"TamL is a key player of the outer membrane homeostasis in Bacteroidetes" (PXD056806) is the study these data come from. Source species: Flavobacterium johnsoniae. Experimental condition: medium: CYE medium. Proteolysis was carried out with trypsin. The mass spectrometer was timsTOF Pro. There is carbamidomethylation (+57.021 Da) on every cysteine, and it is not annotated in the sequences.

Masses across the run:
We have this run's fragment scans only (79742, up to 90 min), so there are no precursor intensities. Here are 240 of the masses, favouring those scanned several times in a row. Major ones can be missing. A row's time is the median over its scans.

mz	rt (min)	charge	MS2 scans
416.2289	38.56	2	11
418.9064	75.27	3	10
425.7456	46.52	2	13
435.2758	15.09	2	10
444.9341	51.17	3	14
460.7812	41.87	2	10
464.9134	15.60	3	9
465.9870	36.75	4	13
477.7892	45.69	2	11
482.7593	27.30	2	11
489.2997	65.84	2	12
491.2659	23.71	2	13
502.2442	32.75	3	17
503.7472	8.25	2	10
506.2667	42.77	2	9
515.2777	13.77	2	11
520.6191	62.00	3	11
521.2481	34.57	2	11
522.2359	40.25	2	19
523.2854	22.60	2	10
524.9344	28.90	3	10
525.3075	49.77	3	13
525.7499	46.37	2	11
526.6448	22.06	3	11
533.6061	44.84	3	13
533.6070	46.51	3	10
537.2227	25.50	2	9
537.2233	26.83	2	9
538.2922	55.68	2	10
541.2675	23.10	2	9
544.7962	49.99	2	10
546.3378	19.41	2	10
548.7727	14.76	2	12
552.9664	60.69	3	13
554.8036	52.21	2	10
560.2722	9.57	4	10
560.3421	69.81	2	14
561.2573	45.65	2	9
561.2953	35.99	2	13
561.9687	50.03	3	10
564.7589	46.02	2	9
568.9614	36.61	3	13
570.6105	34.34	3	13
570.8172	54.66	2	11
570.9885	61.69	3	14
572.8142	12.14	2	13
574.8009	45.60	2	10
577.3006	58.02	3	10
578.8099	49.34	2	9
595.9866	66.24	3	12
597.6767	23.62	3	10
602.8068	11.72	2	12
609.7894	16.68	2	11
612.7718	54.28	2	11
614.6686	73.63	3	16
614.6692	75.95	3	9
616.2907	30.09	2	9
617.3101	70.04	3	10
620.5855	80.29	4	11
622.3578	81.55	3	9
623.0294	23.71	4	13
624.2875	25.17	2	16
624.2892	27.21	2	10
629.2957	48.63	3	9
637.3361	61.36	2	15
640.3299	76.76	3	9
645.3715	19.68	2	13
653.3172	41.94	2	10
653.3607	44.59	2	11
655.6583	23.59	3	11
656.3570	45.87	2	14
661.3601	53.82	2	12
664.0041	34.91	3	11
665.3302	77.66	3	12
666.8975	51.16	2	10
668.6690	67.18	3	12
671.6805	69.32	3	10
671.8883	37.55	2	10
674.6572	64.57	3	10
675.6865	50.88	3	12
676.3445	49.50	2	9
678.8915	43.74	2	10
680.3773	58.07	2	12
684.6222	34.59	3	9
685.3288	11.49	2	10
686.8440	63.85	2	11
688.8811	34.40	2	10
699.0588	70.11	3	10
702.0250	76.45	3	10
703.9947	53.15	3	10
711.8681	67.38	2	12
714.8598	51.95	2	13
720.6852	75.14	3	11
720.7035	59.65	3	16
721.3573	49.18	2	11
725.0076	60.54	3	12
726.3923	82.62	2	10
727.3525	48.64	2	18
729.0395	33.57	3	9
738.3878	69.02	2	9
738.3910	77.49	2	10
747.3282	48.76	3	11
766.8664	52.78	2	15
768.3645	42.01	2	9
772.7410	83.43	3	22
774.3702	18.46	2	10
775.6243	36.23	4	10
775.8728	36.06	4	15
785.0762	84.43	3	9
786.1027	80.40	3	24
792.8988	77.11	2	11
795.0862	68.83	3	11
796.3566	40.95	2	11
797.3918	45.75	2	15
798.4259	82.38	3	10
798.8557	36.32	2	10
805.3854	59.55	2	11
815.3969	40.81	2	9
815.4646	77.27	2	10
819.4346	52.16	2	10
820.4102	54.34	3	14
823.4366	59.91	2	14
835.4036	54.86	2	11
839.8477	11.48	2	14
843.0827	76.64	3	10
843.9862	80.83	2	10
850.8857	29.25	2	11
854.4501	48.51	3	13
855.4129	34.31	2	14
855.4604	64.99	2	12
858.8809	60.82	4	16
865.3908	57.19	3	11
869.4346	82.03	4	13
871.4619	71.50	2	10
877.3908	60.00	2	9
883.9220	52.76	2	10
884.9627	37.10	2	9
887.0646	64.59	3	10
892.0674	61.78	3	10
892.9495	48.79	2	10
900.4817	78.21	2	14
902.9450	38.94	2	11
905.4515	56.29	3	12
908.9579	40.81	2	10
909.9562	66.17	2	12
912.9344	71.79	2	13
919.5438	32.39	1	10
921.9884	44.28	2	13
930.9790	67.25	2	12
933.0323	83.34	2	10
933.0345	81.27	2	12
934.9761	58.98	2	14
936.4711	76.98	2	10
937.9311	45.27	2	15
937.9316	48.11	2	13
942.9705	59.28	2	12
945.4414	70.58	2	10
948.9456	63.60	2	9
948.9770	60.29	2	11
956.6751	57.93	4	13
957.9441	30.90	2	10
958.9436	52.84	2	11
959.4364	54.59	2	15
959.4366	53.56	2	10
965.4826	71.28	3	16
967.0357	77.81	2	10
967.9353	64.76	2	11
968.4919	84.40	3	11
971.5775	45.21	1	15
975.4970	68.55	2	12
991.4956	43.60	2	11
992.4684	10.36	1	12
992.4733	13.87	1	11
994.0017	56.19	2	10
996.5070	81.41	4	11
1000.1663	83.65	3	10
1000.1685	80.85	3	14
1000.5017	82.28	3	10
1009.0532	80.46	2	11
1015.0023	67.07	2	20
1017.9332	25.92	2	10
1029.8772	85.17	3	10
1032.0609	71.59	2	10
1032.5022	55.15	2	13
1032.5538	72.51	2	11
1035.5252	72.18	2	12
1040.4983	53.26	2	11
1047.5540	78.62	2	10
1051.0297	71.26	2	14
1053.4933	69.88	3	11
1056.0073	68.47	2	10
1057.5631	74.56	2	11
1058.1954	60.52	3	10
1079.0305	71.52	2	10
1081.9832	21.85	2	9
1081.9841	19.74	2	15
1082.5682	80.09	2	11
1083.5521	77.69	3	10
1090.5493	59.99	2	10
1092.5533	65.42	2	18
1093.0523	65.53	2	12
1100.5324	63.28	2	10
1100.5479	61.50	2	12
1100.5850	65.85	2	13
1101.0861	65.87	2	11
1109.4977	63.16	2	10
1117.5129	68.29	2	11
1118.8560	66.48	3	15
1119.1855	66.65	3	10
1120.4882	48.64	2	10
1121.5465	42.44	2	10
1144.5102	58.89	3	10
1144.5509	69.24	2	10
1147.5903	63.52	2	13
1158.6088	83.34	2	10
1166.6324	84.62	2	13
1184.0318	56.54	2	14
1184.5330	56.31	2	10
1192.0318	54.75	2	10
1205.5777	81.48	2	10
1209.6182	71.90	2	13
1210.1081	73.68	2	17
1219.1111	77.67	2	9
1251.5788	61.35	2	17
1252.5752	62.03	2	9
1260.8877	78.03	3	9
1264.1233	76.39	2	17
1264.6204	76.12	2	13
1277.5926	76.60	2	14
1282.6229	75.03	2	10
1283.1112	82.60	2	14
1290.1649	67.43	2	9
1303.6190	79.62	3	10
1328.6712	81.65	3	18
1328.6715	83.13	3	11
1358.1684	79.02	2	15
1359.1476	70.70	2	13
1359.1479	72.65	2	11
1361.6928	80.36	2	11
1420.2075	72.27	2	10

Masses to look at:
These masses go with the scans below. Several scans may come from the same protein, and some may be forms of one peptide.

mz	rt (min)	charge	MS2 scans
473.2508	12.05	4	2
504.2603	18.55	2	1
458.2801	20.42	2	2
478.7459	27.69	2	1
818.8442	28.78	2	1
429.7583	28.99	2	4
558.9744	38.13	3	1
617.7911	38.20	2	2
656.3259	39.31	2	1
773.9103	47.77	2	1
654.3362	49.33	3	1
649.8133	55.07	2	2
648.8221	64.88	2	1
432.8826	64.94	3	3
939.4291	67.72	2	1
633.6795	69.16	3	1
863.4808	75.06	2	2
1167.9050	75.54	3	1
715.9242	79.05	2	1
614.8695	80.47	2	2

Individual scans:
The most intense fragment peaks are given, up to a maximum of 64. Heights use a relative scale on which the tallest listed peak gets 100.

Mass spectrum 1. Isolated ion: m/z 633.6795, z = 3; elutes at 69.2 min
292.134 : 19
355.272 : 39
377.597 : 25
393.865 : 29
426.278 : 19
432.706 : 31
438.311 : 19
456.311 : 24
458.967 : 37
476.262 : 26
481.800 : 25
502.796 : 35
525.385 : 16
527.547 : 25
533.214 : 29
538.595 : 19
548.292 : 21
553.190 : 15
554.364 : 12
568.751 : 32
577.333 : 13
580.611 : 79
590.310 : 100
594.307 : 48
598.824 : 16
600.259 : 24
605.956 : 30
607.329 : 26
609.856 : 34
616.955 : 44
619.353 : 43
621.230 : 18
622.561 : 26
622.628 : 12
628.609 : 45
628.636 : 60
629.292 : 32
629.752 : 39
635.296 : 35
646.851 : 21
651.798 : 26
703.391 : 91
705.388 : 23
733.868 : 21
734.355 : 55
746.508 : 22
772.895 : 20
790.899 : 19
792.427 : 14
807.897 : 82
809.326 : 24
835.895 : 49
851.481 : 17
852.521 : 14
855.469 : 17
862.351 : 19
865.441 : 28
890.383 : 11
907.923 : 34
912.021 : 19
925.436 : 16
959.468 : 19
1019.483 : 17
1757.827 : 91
Sequence: KLITPPISEGCLNGIMR
Assignment confidence: 0.90
From: branched-chain-amino-acid transaminase (SAMN05444388_103123, A0A1M5KL88)
Fragment annotation:
476.262 → y4
590.310 → y5
703.391 → y6
772.895 → y14 2+
355.272 → b3
456.311 → b4
598.824 → b11 2+
438.311 → b4-H2O
646.851 → b12-NH3 2+

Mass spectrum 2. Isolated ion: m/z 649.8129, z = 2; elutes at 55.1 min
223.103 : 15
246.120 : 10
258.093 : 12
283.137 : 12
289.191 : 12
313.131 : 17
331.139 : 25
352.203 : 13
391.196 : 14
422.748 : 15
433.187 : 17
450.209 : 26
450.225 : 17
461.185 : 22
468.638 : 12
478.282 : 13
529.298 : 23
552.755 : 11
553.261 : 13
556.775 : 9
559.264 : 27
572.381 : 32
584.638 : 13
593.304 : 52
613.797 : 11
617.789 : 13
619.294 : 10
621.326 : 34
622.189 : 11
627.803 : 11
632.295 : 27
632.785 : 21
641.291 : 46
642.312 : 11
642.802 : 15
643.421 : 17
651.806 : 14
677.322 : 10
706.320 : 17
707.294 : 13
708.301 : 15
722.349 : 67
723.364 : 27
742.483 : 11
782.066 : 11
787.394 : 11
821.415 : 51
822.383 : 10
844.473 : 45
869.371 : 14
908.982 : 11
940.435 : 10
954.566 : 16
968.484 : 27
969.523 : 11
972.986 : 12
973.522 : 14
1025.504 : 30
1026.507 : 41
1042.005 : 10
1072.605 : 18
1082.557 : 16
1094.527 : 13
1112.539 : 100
Sequence: WSGFVENQGFK
Assignment confidence: 0.99
From: Putative MetA-pathway of phenol degradation (SAMN05444388_105168, A0A1M5NYD2)
Fragment annotation:
593.304 → y5
722.349 → y6
821.415 → y7
968.484 → y8
1025.504 → y9
1112.539 → y10
556.775 → y10 2+
331.139 → b3
706.320 → b6
1094.527 → y10-H2O
313.131 → b3-H2O
559.264 → b5-H2O
246.120 → a2
391.196 → internal SGFV

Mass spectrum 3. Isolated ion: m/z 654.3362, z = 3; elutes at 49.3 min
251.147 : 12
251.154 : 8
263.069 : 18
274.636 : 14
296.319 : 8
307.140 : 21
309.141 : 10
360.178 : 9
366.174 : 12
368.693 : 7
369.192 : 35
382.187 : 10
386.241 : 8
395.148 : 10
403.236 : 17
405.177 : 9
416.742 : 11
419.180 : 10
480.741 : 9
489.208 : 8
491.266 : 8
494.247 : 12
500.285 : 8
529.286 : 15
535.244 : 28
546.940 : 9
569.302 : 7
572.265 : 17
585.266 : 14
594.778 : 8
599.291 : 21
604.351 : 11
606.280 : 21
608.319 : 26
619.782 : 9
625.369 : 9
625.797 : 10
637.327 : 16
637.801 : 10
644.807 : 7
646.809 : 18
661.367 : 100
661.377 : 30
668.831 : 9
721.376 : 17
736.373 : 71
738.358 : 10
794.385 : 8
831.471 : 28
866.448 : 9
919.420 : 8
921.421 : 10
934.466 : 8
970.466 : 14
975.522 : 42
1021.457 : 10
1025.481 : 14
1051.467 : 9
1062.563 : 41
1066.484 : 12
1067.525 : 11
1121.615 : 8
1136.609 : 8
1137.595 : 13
Sequence: LHTQQQYSGSGIGLALCK
Assignment confidence: 0.99
From: histidine kinase (Fjoh_3820, A5FD80)
Fragment annotation:
307.140 → y2
491.266 → y4
604.351 → y5
661.367 → y6
831.471 → y8
975.522 → y10
1062.563 → y11
251.147 → b2
608.319 → b5
736.373 → b6
368.693 → b6 2+
668.831 → y13-NH3 2+
360.178 → b6-NH3 2+
1025.481 → b9-H2O
585.266 → b11-H2O 2+

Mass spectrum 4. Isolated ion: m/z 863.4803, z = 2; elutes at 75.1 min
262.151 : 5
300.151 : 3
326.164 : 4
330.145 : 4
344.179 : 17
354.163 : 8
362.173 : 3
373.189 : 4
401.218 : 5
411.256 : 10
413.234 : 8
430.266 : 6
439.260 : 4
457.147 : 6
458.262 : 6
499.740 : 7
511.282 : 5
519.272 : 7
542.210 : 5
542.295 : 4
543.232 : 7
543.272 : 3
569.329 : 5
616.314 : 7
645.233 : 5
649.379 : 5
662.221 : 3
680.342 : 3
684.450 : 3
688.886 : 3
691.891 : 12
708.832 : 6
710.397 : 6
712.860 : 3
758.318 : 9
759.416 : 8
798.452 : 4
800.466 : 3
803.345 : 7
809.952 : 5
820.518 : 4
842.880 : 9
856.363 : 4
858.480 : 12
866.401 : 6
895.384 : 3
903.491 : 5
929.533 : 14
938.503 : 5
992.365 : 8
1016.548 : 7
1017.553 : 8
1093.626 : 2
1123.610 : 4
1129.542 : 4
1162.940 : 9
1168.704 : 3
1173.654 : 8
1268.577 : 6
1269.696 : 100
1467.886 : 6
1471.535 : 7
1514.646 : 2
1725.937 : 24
Sequence: LETIPGVSAVQIWGQK
Assignment confidence: 0.90
From: Hydrophobic/amphiphilic exporter-1, HAE1 family/multidrug efflux pump (SAMN05444388_11042, A0A1M5SLD0)
Fragment annotation:
759.416 → y6
858.480 → y7
929.533 → y8
1016.548 → y9
1269.696 → y12
691.891 → y13 2+
344.179 → b3
710.397 → b7
439.260 → b4-H2O
1725.937 → precursor
511.282 → internal PGVSAV
1017.553 → y9 isotope

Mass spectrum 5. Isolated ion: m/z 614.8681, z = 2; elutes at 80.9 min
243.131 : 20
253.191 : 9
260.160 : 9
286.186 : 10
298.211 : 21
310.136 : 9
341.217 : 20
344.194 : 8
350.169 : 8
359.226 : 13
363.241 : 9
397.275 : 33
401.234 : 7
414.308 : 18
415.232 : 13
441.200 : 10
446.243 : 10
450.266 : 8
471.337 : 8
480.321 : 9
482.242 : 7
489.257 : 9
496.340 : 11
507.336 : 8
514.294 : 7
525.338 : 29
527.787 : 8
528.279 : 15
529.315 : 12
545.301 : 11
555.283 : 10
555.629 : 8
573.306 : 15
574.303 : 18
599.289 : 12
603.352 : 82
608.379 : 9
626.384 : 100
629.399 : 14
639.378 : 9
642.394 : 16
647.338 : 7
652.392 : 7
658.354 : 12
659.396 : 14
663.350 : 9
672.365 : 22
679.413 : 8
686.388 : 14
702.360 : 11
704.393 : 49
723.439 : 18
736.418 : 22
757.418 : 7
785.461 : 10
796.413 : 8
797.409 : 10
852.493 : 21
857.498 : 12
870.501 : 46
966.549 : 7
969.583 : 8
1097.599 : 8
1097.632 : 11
Sequence: AIIVQTPFVQI
Assignment confidence: 0.99
From: Aminomethyltransferase (gcvT, A5FBH2)
Fragment annotation:
260.160 → y2
359.226 → y3
603.352 → y5
704.393 → y6
298.211 → b3
397.275 → b4
525.338 → b5
626.384 → b6
723.439 → b7
870.501 → b8
969.583 → b9
1097.632 → b10
243.131 → y2-NH3
341.217 → y3-H2O
686.388 → y6-H2O
608.379 → b6-H2O
852.493 → b8-H2O
344.194 → internal PFV

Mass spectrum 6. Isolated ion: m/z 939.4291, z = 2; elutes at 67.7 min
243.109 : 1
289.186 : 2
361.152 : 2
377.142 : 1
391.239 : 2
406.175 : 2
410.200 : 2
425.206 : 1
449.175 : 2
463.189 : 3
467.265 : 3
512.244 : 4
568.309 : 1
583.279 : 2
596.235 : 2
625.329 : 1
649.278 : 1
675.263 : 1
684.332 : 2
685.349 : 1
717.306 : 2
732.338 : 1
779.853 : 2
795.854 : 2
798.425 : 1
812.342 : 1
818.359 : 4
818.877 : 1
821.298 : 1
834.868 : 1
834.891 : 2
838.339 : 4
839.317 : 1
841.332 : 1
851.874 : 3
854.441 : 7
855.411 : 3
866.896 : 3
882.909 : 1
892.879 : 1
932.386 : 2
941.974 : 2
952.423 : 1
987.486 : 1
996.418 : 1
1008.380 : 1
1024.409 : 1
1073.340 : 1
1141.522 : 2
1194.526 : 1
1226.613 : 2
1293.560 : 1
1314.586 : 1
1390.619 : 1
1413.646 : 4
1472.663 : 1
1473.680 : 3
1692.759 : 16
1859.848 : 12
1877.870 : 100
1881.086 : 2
Sequence: NAGYGPDYWGLTASYSR
Assignment confidence: 0.99
From: Hypothetical lipoprotein (Fjoh_3523, A5FE34)
Fragment annotation:
425.206 → y3
512.244 → y4
583.279 → y5
684.332 → y6
854.441 → y8
1472.663 → y13
1692.759 → y15
243.109 → b3
406.175 → b4
463.189 → b5
675.263 → b7
838.339 → b8
1024.409 → b9
1194.526 → b11
821.298 → b8-NH3
996.418 → a9
732.338 → internal PDYWGL

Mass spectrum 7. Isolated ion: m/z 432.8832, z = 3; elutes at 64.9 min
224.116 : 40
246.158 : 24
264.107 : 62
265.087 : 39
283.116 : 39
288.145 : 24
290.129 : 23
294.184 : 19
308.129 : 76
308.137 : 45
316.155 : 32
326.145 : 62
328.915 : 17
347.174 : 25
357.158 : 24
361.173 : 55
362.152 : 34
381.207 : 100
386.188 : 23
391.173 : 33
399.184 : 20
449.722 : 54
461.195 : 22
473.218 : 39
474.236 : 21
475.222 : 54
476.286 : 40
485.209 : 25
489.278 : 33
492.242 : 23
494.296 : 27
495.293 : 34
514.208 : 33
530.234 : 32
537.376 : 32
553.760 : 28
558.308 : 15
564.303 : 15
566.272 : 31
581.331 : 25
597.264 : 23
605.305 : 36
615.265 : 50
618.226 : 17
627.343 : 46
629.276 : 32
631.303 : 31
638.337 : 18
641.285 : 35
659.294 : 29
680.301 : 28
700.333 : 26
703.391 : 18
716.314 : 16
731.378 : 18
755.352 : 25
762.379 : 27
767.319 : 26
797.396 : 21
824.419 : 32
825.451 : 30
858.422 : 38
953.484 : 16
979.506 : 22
Sequence: STHFWGSLFSK
Assignment confidence: 0.99
From: H+/Cl-antiporter ClcA (SAMN05444388_105118, A0A1M5NT96)
Fragment annotation:
381.207 → y3
494.296 → y4
581.331 → y5
824.419 → y7
605.305 → y10 2+
326.145 → b3
473.218 → b4
659.294 → b5
716.314 → b6
476.286 → y4-H2O
564.303 → y5-NH3
953.484 → y8-H2O
308.137 → b3-H2O
641.285 → b5-H2O
449.722 → b8-H2O 2+
391.173 → internal FWG

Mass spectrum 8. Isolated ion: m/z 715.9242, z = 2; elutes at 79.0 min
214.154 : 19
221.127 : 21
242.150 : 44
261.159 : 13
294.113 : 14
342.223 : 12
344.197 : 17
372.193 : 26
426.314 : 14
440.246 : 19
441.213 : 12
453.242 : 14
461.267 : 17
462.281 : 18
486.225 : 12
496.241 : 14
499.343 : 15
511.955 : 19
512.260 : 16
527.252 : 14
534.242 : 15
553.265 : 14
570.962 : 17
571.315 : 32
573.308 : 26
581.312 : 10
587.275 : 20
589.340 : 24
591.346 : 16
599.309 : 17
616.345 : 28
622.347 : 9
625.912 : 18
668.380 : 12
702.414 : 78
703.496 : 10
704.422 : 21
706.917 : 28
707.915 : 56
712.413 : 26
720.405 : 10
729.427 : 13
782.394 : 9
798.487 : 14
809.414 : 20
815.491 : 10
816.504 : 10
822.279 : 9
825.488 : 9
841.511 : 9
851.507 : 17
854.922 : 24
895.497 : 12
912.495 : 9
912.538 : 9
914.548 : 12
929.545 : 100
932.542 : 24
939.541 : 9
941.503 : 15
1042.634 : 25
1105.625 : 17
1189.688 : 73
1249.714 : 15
Sequence: QLFLNIIQNSLK
Assignment confidence: 0.99
From: histidine kinase (Fjoh_3820, A5FD80)
Fragment annotation:
461.267 → y4
589.340 → y5
702.414 → y6
815.491 → y7
929.545 → y8
1042.634 → y9
1189.688 → y10
242.150 → b2
616.345 → b5
729.427 → b6
571.315 → y5-H2O
798.487 → y7-NH3
372.193 → b3-NH3
599.309 → b5-NH3
712.413 → b6-NH3
825.488 → b7-NH3
214.154 → a2
706.917 → precursor-H2O 2+
261.159 → internal LF

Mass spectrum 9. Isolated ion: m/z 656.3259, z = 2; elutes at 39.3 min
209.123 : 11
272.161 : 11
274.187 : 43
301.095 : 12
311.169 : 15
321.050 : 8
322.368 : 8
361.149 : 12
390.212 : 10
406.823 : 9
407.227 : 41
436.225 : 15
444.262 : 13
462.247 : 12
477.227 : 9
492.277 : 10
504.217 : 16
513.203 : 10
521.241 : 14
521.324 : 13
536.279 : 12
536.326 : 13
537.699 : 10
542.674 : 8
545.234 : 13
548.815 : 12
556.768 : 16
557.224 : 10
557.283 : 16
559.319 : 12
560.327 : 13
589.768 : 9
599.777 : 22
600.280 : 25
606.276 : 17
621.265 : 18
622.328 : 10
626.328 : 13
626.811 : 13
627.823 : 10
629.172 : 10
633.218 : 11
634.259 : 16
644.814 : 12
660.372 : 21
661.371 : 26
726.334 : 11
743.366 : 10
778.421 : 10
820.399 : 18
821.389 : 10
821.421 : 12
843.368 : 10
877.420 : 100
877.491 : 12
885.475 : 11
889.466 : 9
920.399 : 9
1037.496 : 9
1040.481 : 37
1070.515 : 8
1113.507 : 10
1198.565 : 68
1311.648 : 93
Sequence: LSAYGCTVADVR
Assignment confidence: 0.99
From: Hydrophobic/amphiphilic exporter-1, HAE1 family/multidrug efflux pump (SAMN05444388_11042, A0A1M5SLD0)
Fragment annotation:
274.187 → y2
559.319 → y5
660.372 → y6
820.399 → y7
877.420 → y8
1040.481 → y9
1198.565 → y11
599.777 → y11 2+
272.161 → b3
634.259 → b6-H2O
600.280 → y11 2+ isotope

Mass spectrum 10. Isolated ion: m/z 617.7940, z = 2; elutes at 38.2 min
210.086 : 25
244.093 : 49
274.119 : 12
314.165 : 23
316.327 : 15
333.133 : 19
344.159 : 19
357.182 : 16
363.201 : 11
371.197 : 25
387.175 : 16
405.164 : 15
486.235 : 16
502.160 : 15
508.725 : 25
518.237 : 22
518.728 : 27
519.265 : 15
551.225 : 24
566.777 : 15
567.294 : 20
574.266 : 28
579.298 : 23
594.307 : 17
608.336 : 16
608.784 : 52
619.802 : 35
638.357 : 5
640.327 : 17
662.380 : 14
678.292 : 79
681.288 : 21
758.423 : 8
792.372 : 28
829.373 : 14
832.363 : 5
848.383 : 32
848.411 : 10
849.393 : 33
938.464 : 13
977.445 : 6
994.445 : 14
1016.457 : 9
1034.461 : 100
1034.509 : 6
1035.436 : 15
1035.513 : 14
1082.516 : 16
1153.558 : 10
Sequence: SLGEGIQEMDR
Assignment confidence: 0.99
From: Hydrophobic/amphiphilic exporter-1, HAE1 family/multidrug efflux pump (SAMN05444388_11042, A0A1M5SLD0)
Fragment annotation:
678.292 → y5
848.383 → y7
977.445 → y8
1034.461 → y9
574.266 → y10 2+
1016.457 → y9-H2O
508.725 → y9-H2O 2+
608.784 → precursor-H2O 2+
244.093 → internal GEG
371.197 → internal IQE
849.393 → y7 isotope

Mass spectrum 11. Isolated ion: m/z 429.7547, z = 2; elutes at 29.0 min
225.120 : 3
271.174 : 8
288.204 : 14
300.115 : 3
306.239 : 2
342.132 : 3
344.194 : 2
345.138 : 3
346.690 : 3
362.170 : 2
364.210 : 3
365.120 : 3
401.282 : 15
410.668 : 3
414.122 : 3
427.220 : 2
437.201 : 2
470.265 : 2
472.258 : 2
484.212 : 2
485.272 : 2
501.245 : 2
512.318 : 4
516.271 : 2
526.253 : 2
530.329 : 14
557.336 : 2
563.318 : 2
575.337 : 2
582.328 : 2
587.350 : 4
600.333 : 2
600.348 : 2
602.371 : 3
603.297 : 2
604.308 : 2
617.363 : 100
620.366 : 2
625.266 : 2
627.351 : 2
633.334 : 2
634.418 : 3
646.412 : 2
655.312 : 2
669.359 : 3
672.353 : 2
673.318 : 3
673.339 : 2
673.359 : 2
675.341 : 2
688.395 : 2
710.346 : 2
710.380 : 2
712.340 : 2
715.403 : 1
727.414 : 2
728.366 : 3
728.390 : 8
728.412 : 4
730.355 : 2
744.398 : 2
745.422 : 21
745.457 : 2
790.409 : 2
Sequence: LQSEILR
Assignment confidence: 0.99
From: histidine kinase (Fjoh_3820, A5FD80)
Fragment annotation:
288.204 → y2
530.329 → y4
617.363 → y5
745.422 → y6
271.174 → y2-NH3
512.318 → y4-H2O
600.333 → y5-NH3
727.414 → y6-H2O
728.390 → y6-NH3
364.210 → y6-H2O 2+

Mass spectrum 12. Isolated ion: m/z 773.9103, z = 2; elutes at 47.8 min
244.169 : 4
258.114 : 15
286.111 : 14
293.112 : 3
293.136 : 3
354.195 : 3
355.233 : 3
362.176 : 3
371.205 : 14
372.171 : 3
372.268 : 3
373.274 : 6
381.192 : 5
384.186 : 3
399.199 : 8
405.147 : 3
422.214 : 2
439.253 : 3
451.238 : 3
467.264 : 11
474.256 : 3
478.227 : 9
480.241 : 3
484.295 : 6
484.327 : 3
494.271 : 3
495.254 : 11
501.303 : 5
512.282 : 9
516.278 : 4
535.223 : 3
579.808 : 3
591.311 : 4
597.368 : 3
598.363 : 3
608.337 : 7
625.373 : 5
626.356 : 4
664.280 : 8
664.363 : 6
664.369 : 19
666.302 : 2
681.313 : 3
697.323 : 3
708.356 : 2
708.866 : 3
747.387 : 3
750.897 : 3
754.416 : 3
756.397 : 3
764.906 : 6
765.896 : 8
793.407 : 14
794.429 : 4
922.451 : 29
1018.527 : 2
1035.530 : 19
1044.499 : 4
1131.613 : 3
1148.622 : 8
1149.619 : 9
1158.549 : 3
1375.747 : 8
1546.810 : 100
Sequence: GNNLLLEEYEKPK
Assignment confidence: 0.99
From: H+/Cl-antiporter ClcA (SAMN05444388_105118, A0A1M5NT96)
Fragment annotation:
244.169 → y2
501.303 → y4
664.369 → y5
793.407 → y6
922.451 → y7
1035.530 → y8
1148.622 → y9
1375.747 → y11
286.111 → b3
399.199 → b4
512.282 → b5
625.373 → b6
754.416 → b7
355.233 → y3-NH3
381.192 → b4-H2O
494.271 → b5-H2O
495.254 → b5-NH3
608.337 → b6-NH3
1158.549 → b10-NH3
371.205 → a4
597.368 → a6
764.906 → precursor-H2O 2+
1546.810 → precursor
1149.619 → y9 isotope

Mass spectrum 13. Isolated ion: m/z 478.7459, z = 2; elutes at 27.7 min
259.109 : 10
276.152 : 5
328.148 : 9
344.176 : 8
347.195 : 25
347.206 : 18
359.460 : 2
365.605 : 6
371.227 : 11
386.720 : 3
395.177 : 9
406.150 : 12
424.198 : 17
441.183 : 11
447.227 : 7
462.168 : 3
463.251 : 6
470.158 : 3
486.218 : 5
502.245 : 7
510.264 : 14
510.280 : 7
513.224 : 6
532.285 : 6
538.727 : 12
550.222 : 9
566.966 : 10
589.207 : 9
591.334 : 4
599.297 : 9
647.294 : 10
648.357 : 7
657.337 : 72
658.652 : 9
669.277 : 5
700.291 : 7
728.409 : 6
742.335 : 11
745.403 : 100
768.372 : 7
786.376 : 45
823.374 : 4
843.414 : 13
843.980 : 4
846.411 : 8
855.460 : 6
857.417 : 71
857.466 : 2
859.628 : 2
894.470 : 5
Sequence: VAEFYATR
Assignment confidence: 0.99
From: histidine kinase (Fjoh_3820, A5FD80)
Fragment annotation:
347.206 → y3
510.264 → y4
657.337 → y5
786.376 → y6
857.417 → y7
447.227 → b4
768.372 → y6-H2O

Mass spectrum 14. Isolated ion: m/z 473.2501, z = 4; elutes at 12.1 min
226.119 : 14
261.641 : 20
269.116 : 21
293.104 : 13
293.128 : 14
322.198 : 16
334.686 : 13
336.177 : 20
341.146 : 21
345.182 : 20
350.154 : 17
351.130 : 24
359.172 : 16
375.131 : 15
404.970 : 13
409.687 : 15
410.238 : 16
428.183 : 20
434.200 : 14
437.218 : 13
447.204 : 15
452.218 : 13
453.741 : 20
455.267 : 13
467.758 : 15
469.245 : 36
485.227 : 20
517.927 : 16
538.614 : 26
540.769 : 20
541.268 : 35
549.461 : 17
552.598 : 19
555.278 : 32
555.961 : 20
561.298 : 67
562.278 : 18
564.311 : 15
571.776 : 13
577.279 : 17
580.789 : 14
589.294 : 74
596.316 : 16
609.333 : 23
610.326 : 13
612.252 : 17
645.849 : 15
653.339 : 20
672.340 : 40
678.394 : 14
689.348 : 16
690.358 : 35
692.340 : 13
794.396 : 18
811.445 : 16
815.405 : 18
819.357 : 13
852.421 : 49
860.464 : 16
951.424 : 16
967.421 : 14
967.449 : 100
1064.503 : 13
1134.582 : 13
Sequence: NIDNKKPIDYQEKER
Assignment confidence: 0.99
From: Putative MetA-pathway of phenol degradation (SAMN05444388_105168, A0A1M5NYD2)
Fragment annotation:
561.298 → y4
345.182 → y5 2+
852.421 → y6
967.449 → y7
540.769 → y8 2+
589.294 → y9 2+
653.339 → y10 2+
336.177 → y5-H2O 2+
580.789 → y9-NH3 2+

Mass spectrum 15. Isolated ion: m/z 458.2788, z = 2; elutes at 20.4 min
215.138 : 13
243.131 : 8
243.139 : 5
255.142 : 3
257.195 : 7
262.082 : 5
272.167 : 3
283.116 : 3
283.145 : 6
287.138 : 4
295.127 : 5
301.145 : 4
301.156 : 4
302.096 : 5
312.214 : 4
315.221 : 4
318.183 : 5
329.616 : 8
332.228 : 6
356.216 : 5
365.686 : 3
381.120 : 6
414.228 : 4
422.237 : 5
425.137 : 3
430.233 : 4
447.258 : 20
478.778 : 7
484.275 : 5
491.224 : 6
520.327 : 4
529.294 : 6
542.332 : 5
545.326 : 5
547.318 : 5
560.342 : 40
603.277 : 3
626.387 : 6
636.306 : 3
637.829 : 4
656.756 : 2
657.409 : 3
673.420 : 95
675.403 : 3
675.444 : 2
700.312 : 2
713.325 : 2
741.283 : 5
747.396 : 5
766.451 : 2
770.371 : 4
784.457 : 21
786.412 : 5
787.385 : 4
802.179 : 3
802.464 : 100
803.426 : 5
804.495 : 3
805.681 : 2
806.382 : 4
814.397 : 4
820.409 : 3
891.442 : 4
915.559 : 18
Sequence: IEIIDGKK
Assignment confidence: 0.99
From: Ppx/GppA phosphatase (SAMN05444388_1023, A0A1M6XVZ3)
Fragment annotation:
332.228 → y3
447.258 → y4
560.342 → y5
673.420 → y6
802.464 → y7
243.131 → b2
356.216 → b3
257.195 → y2-H2O
430.233 → y4-NH3
542.332 → y5-H2O
784.457 → y7-H2O
215.138 → a2

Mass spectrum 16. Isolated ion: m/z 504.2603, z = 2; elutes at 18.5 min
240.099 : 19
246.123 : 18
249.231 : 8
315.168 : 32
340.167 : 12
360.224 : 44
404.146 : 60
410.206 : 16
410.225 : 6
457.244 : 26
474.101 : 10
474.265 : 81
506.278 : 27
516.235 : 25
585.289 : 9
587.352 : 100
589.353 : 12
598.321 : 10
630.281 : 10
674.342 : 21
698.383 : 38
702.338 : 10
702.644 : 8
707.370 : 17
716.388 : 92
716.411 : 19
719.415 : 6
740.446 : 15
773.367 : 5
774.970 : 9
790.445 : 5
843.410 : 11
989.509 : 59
Sequence: QYEINAAAK
Assignment confidence: 0.99
From: histidine kinase (Fjoh_3820, A5FD80)
Fragment annotation:
360.224 → y4
474.265 → y5
587.352 → y6
716.388 → y7
457.244 → y5-NH3
698.383 → y7-H2O
404.146 → b3-NH3
630.281 → b5-H2O
843.410 → b8-H2O

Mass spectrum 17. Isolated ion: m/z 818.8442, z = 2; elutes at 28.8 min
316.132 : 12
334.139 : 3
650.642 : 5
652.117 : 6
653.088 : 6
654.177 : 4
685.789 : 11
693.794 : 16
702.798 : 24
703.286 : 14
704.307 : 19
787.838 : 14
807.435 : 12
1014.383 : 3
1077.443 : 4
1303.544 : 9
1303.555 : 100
Sequence: MTTPEGSSYEYTDR
Assignment confidence: 0.60
Could also be: other (0.40)
From: Hydrophobic/amphiphilic exporter-1, HAE1 family/multidrug efflux pump (SAMN05444388_11042, A0A1M5SLD0), if the peptide is right
Fragment annotation:
1077.443 → y9
1303.544 → y11
702.798 → y12 2+
334.139 → b3
693.794 → y12-H2O 2+
316.132 → b3-H2O

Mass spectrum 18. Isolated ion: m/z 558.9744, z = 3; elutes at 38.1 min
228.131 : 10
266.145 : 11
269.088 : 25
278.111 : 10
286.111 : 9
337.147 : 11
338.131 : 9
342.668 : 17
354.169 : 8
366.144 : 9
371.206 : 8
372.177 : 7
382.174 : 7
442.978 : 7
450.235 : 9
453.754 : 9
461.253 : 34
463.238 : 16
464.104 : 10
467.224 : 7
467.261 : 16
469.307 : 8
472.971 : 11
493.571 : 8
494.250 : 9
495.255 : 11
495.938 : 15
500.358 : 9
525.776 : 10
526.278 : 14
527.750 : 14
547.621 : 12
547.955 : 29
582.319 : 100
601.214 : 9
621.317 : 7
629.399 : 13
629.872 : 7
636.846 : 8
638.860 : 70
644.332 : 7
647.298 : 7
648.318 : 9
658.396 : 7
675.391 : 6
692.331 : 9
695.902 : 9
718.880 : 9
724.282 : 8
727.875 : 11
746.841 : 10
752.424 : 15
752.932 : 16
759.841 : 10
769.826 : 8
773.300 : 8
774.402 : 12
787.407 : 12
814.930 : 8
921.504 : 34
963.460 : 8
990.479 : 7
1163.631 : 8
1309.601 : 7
Compared with scan 12, this peptide measures about 128.10 Da heavier. Shared peaks include that scan's b3. Shifted by that mass: scan 12's y4 to 629.399 (y5 here), y6 to 921.504 (y7 here), y8 to 1163.631 (y9 here).
Sequence: GNNLLLEEYEKPKK
Assignment confidence: 0.99
From: H+/Cl-antiporter ClcA (SAMN05444388_105118, A0A1M5NT96)
Fragment annotation:
500.358 → y4
629.399 → y5
921.504 → y7
461.253 → y7 2+
525.776 → y8 2+
1163.631 → y9
582.319 → y9 2+
638.860 → y10 2+
752.424 → y12 2+
286.111 → b3
269.088 → b3-NH3
382.174 → b4-NH3
495.255 → b5-NH3
354.169 → internal LEE-H2O
372.177 → internal LEE
752.932 → y12 2+ isotope

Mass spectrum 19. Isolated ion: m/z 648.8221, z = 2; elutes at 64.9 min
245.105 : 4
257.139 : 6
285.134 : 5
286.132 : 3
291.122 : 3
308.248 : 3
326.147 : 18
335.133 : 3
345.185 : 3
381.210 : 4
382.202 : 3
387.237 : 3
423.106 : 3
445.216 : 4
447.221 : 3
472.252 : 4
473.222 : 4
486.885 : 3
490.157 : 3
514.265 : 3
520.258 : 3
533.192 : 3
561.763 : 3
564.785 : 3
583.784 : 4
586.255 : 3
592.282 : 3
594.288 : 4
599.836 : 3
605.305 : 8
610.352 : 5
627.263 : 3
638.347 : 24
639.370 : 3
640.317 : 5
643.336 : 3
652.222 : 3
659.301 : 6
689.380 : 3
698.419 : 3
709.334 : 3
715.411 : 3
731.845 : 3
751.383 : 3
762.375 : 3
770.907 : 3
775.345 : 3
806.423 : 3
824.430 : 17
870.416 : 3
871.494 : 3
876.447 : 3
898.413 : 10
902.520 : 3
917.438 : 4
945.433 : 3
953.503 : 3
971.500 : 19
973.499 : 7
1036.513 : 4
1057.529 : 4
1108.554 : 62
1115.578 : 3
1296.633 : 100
The same neutral mass as scan 7, in a different charge state and at about the same time. The peaks in common include that scan's b3, b4, b5, y3, y7 and y10 2+.
Sequence: STHFWGSLFSK
Assignment confidence: 0.99
From: H+/Cl-antiporter ClcA (SAMN05444388_105118, A0A1M5NT96)
Fragment annotation:
381.210 → y3
638.347 → y6
824.430 → y7
971.500 → y8
1108.554 → y9
605.305 → y10 2+
326.147 → b3
473.222 → b4
659.301 → b5
806.423 → y7-H2O
953.503 → y8-H2O
898.413 → b8-H2O
640.317 → precursor-NH3 2+
1296.633 → precursor
257.139 → internal HF-CO
285.134 → internal HF

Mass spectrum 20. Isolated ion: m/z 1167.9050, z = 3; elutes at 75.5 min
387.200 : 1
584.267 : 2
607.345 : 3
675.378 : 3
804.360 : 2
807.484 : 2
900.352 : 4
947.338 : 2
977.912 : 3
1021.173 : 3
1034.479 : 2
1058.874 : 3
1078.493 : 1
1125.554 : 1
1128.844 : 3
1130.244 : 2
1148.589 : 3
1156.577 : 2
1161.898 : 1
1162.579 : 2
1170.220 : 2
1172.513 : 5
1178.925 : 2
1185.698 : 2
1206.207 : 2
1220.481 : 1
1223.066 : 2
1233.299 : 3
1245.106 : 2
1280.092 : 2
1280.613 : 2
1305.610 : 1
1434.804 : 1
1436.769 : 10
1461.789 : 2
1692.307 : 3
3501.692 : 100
Sequence: NPDGSIGYNAHMPSNDQGVISPTAAISSIVYTPK
Assignment confidence: 0.60
Could also be: other (0.40)
From: Hypothetical lipoprotein (Fjoh_3523, A5FE34), if the peptide is right
Fragment annotation:
607.345 → y5
1434.804 → y14
584.267 → b6
804.360 → b8
977.912 → b19 2+
1034.479 → b20 2+
1161.898 → precursor-H2O 3+
3501.692 → precursor

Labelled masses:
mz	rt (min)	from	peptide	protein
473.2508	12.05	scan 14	NIDNKKPIDYQEKER	Putative MetA-pathway of phenol degradation (A0A1M5NYD2)
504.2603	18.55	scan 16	QYEINAAAK	histidine kinase (A5FD80)
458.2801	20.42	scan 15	IEIIDGKK	Ppx/GppA phosphatase (A0A1M6XVZ3)
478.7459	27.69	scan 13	VAEFYATR	histidine kinase (A5FD80)
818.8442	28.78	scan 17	MTTPEGSSYEYTDR (uncertain)	Hydrophobic/amphiphilic exporter-1, HAE1 family/multidrug efflux pump (A0A1M5SLD0), if the peptide is right
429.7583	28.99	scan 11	LQSEILR	histidine kinase (A5FD80)
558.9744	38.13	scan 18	GNNLLLEEYEKPKK	H+/Cl-antiporter ClcA (A0A1M5NT96)
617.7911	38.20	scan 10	SLGEGIQEMDR	Hydrophobic/amphiphilic exporter-1, HAE1 family/multidrug efflux pump (A0A1M5SLD0)
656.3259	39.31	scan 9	LSAYGCTVADVR	Hydrophobic/amphiphilic exporter-1, HAE1 family/multidrug efflux pump (A0A1M5SLD0)
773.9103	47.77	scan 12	GNNLLLEEYEKPK	H+/Cl-antiporter ClcA (A0A1M5NT96)
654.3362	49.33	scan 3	LHTQQQYSGSGIGLALCK	histidine kinase (A5FD80)
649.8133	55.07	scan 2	WSGFVENQGFK	Putative MetA-pathway of phenol degradation (A0A1M5NYD2)
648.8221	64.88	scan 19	STHFWGSLFSK	H+/Cl-antiporter ClcA (A0A1M5NT96)
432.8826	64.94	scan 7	STHFWGSLFSK	H+/Cl-antiporter ClcA (A0A1M5NT96)
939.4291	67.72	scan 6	NAGYGPDYWGLTASYSR	Hypothetical lipoprotein (A5FE34)
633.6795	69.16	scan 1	KLITPPISEGCLNGIMR	branched-chain-amino-acid transaminase (A0A1M5KL88)
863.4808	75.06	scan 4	LETIPGVSAVQIWGQK	Hydrophobic/amphiphilic exporter-1, HAE1 family/multidrug efflux pump (A0A1M5SLD0)
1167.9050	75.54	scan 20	NPDGSIGYNAHMPSNDQGVISPTAAISSIVYTPK (uncertain)	Hypothetical lipoprotein (A5FE34), if the peptide is right
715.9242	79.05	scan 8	QLFLNIIQNSLK	histidine kinase (A5FD80)
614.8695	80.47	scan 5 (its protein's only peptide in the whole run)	AIIVQTPFVQI	gcvT (rests on one peptide)

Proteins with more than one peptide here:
- Scans 2 and 14: 2 peptides of Putative MetA-pathway of phenol degradation (SAMN05444388_105168, A0A1M5NYD2). These scans cover residues 234-244 and 312-326 of its 333 residues.
- Scans 3, 8, 11, 13 and 16: 5 peptides of histidine kinase (Fjoh_3820, A5FD80). These scans cover residues 392-399, 478-486, 509-515, 636-647 and 703-720 of its 755 residues.
- Scans 4, 9 and 10: 3 peptides of Hydrophobic/amphiphilic exporter-1, HAE1 family/multidrug efflux pump (SAMN05444388_11042, A0A1M5SLD0). These scans cover residues 166-181, 194-205 and 817-827 of its 1032 residues. Scan 17 may belong here too.
- Scans 7, 12, 18 and 19: 3 peptides of H+/Cl-antiporter ClcA (SAMN05444388_105118, A0A1M5NT96). These scans cover residues 76-89 and 238-248 of its 418 residues.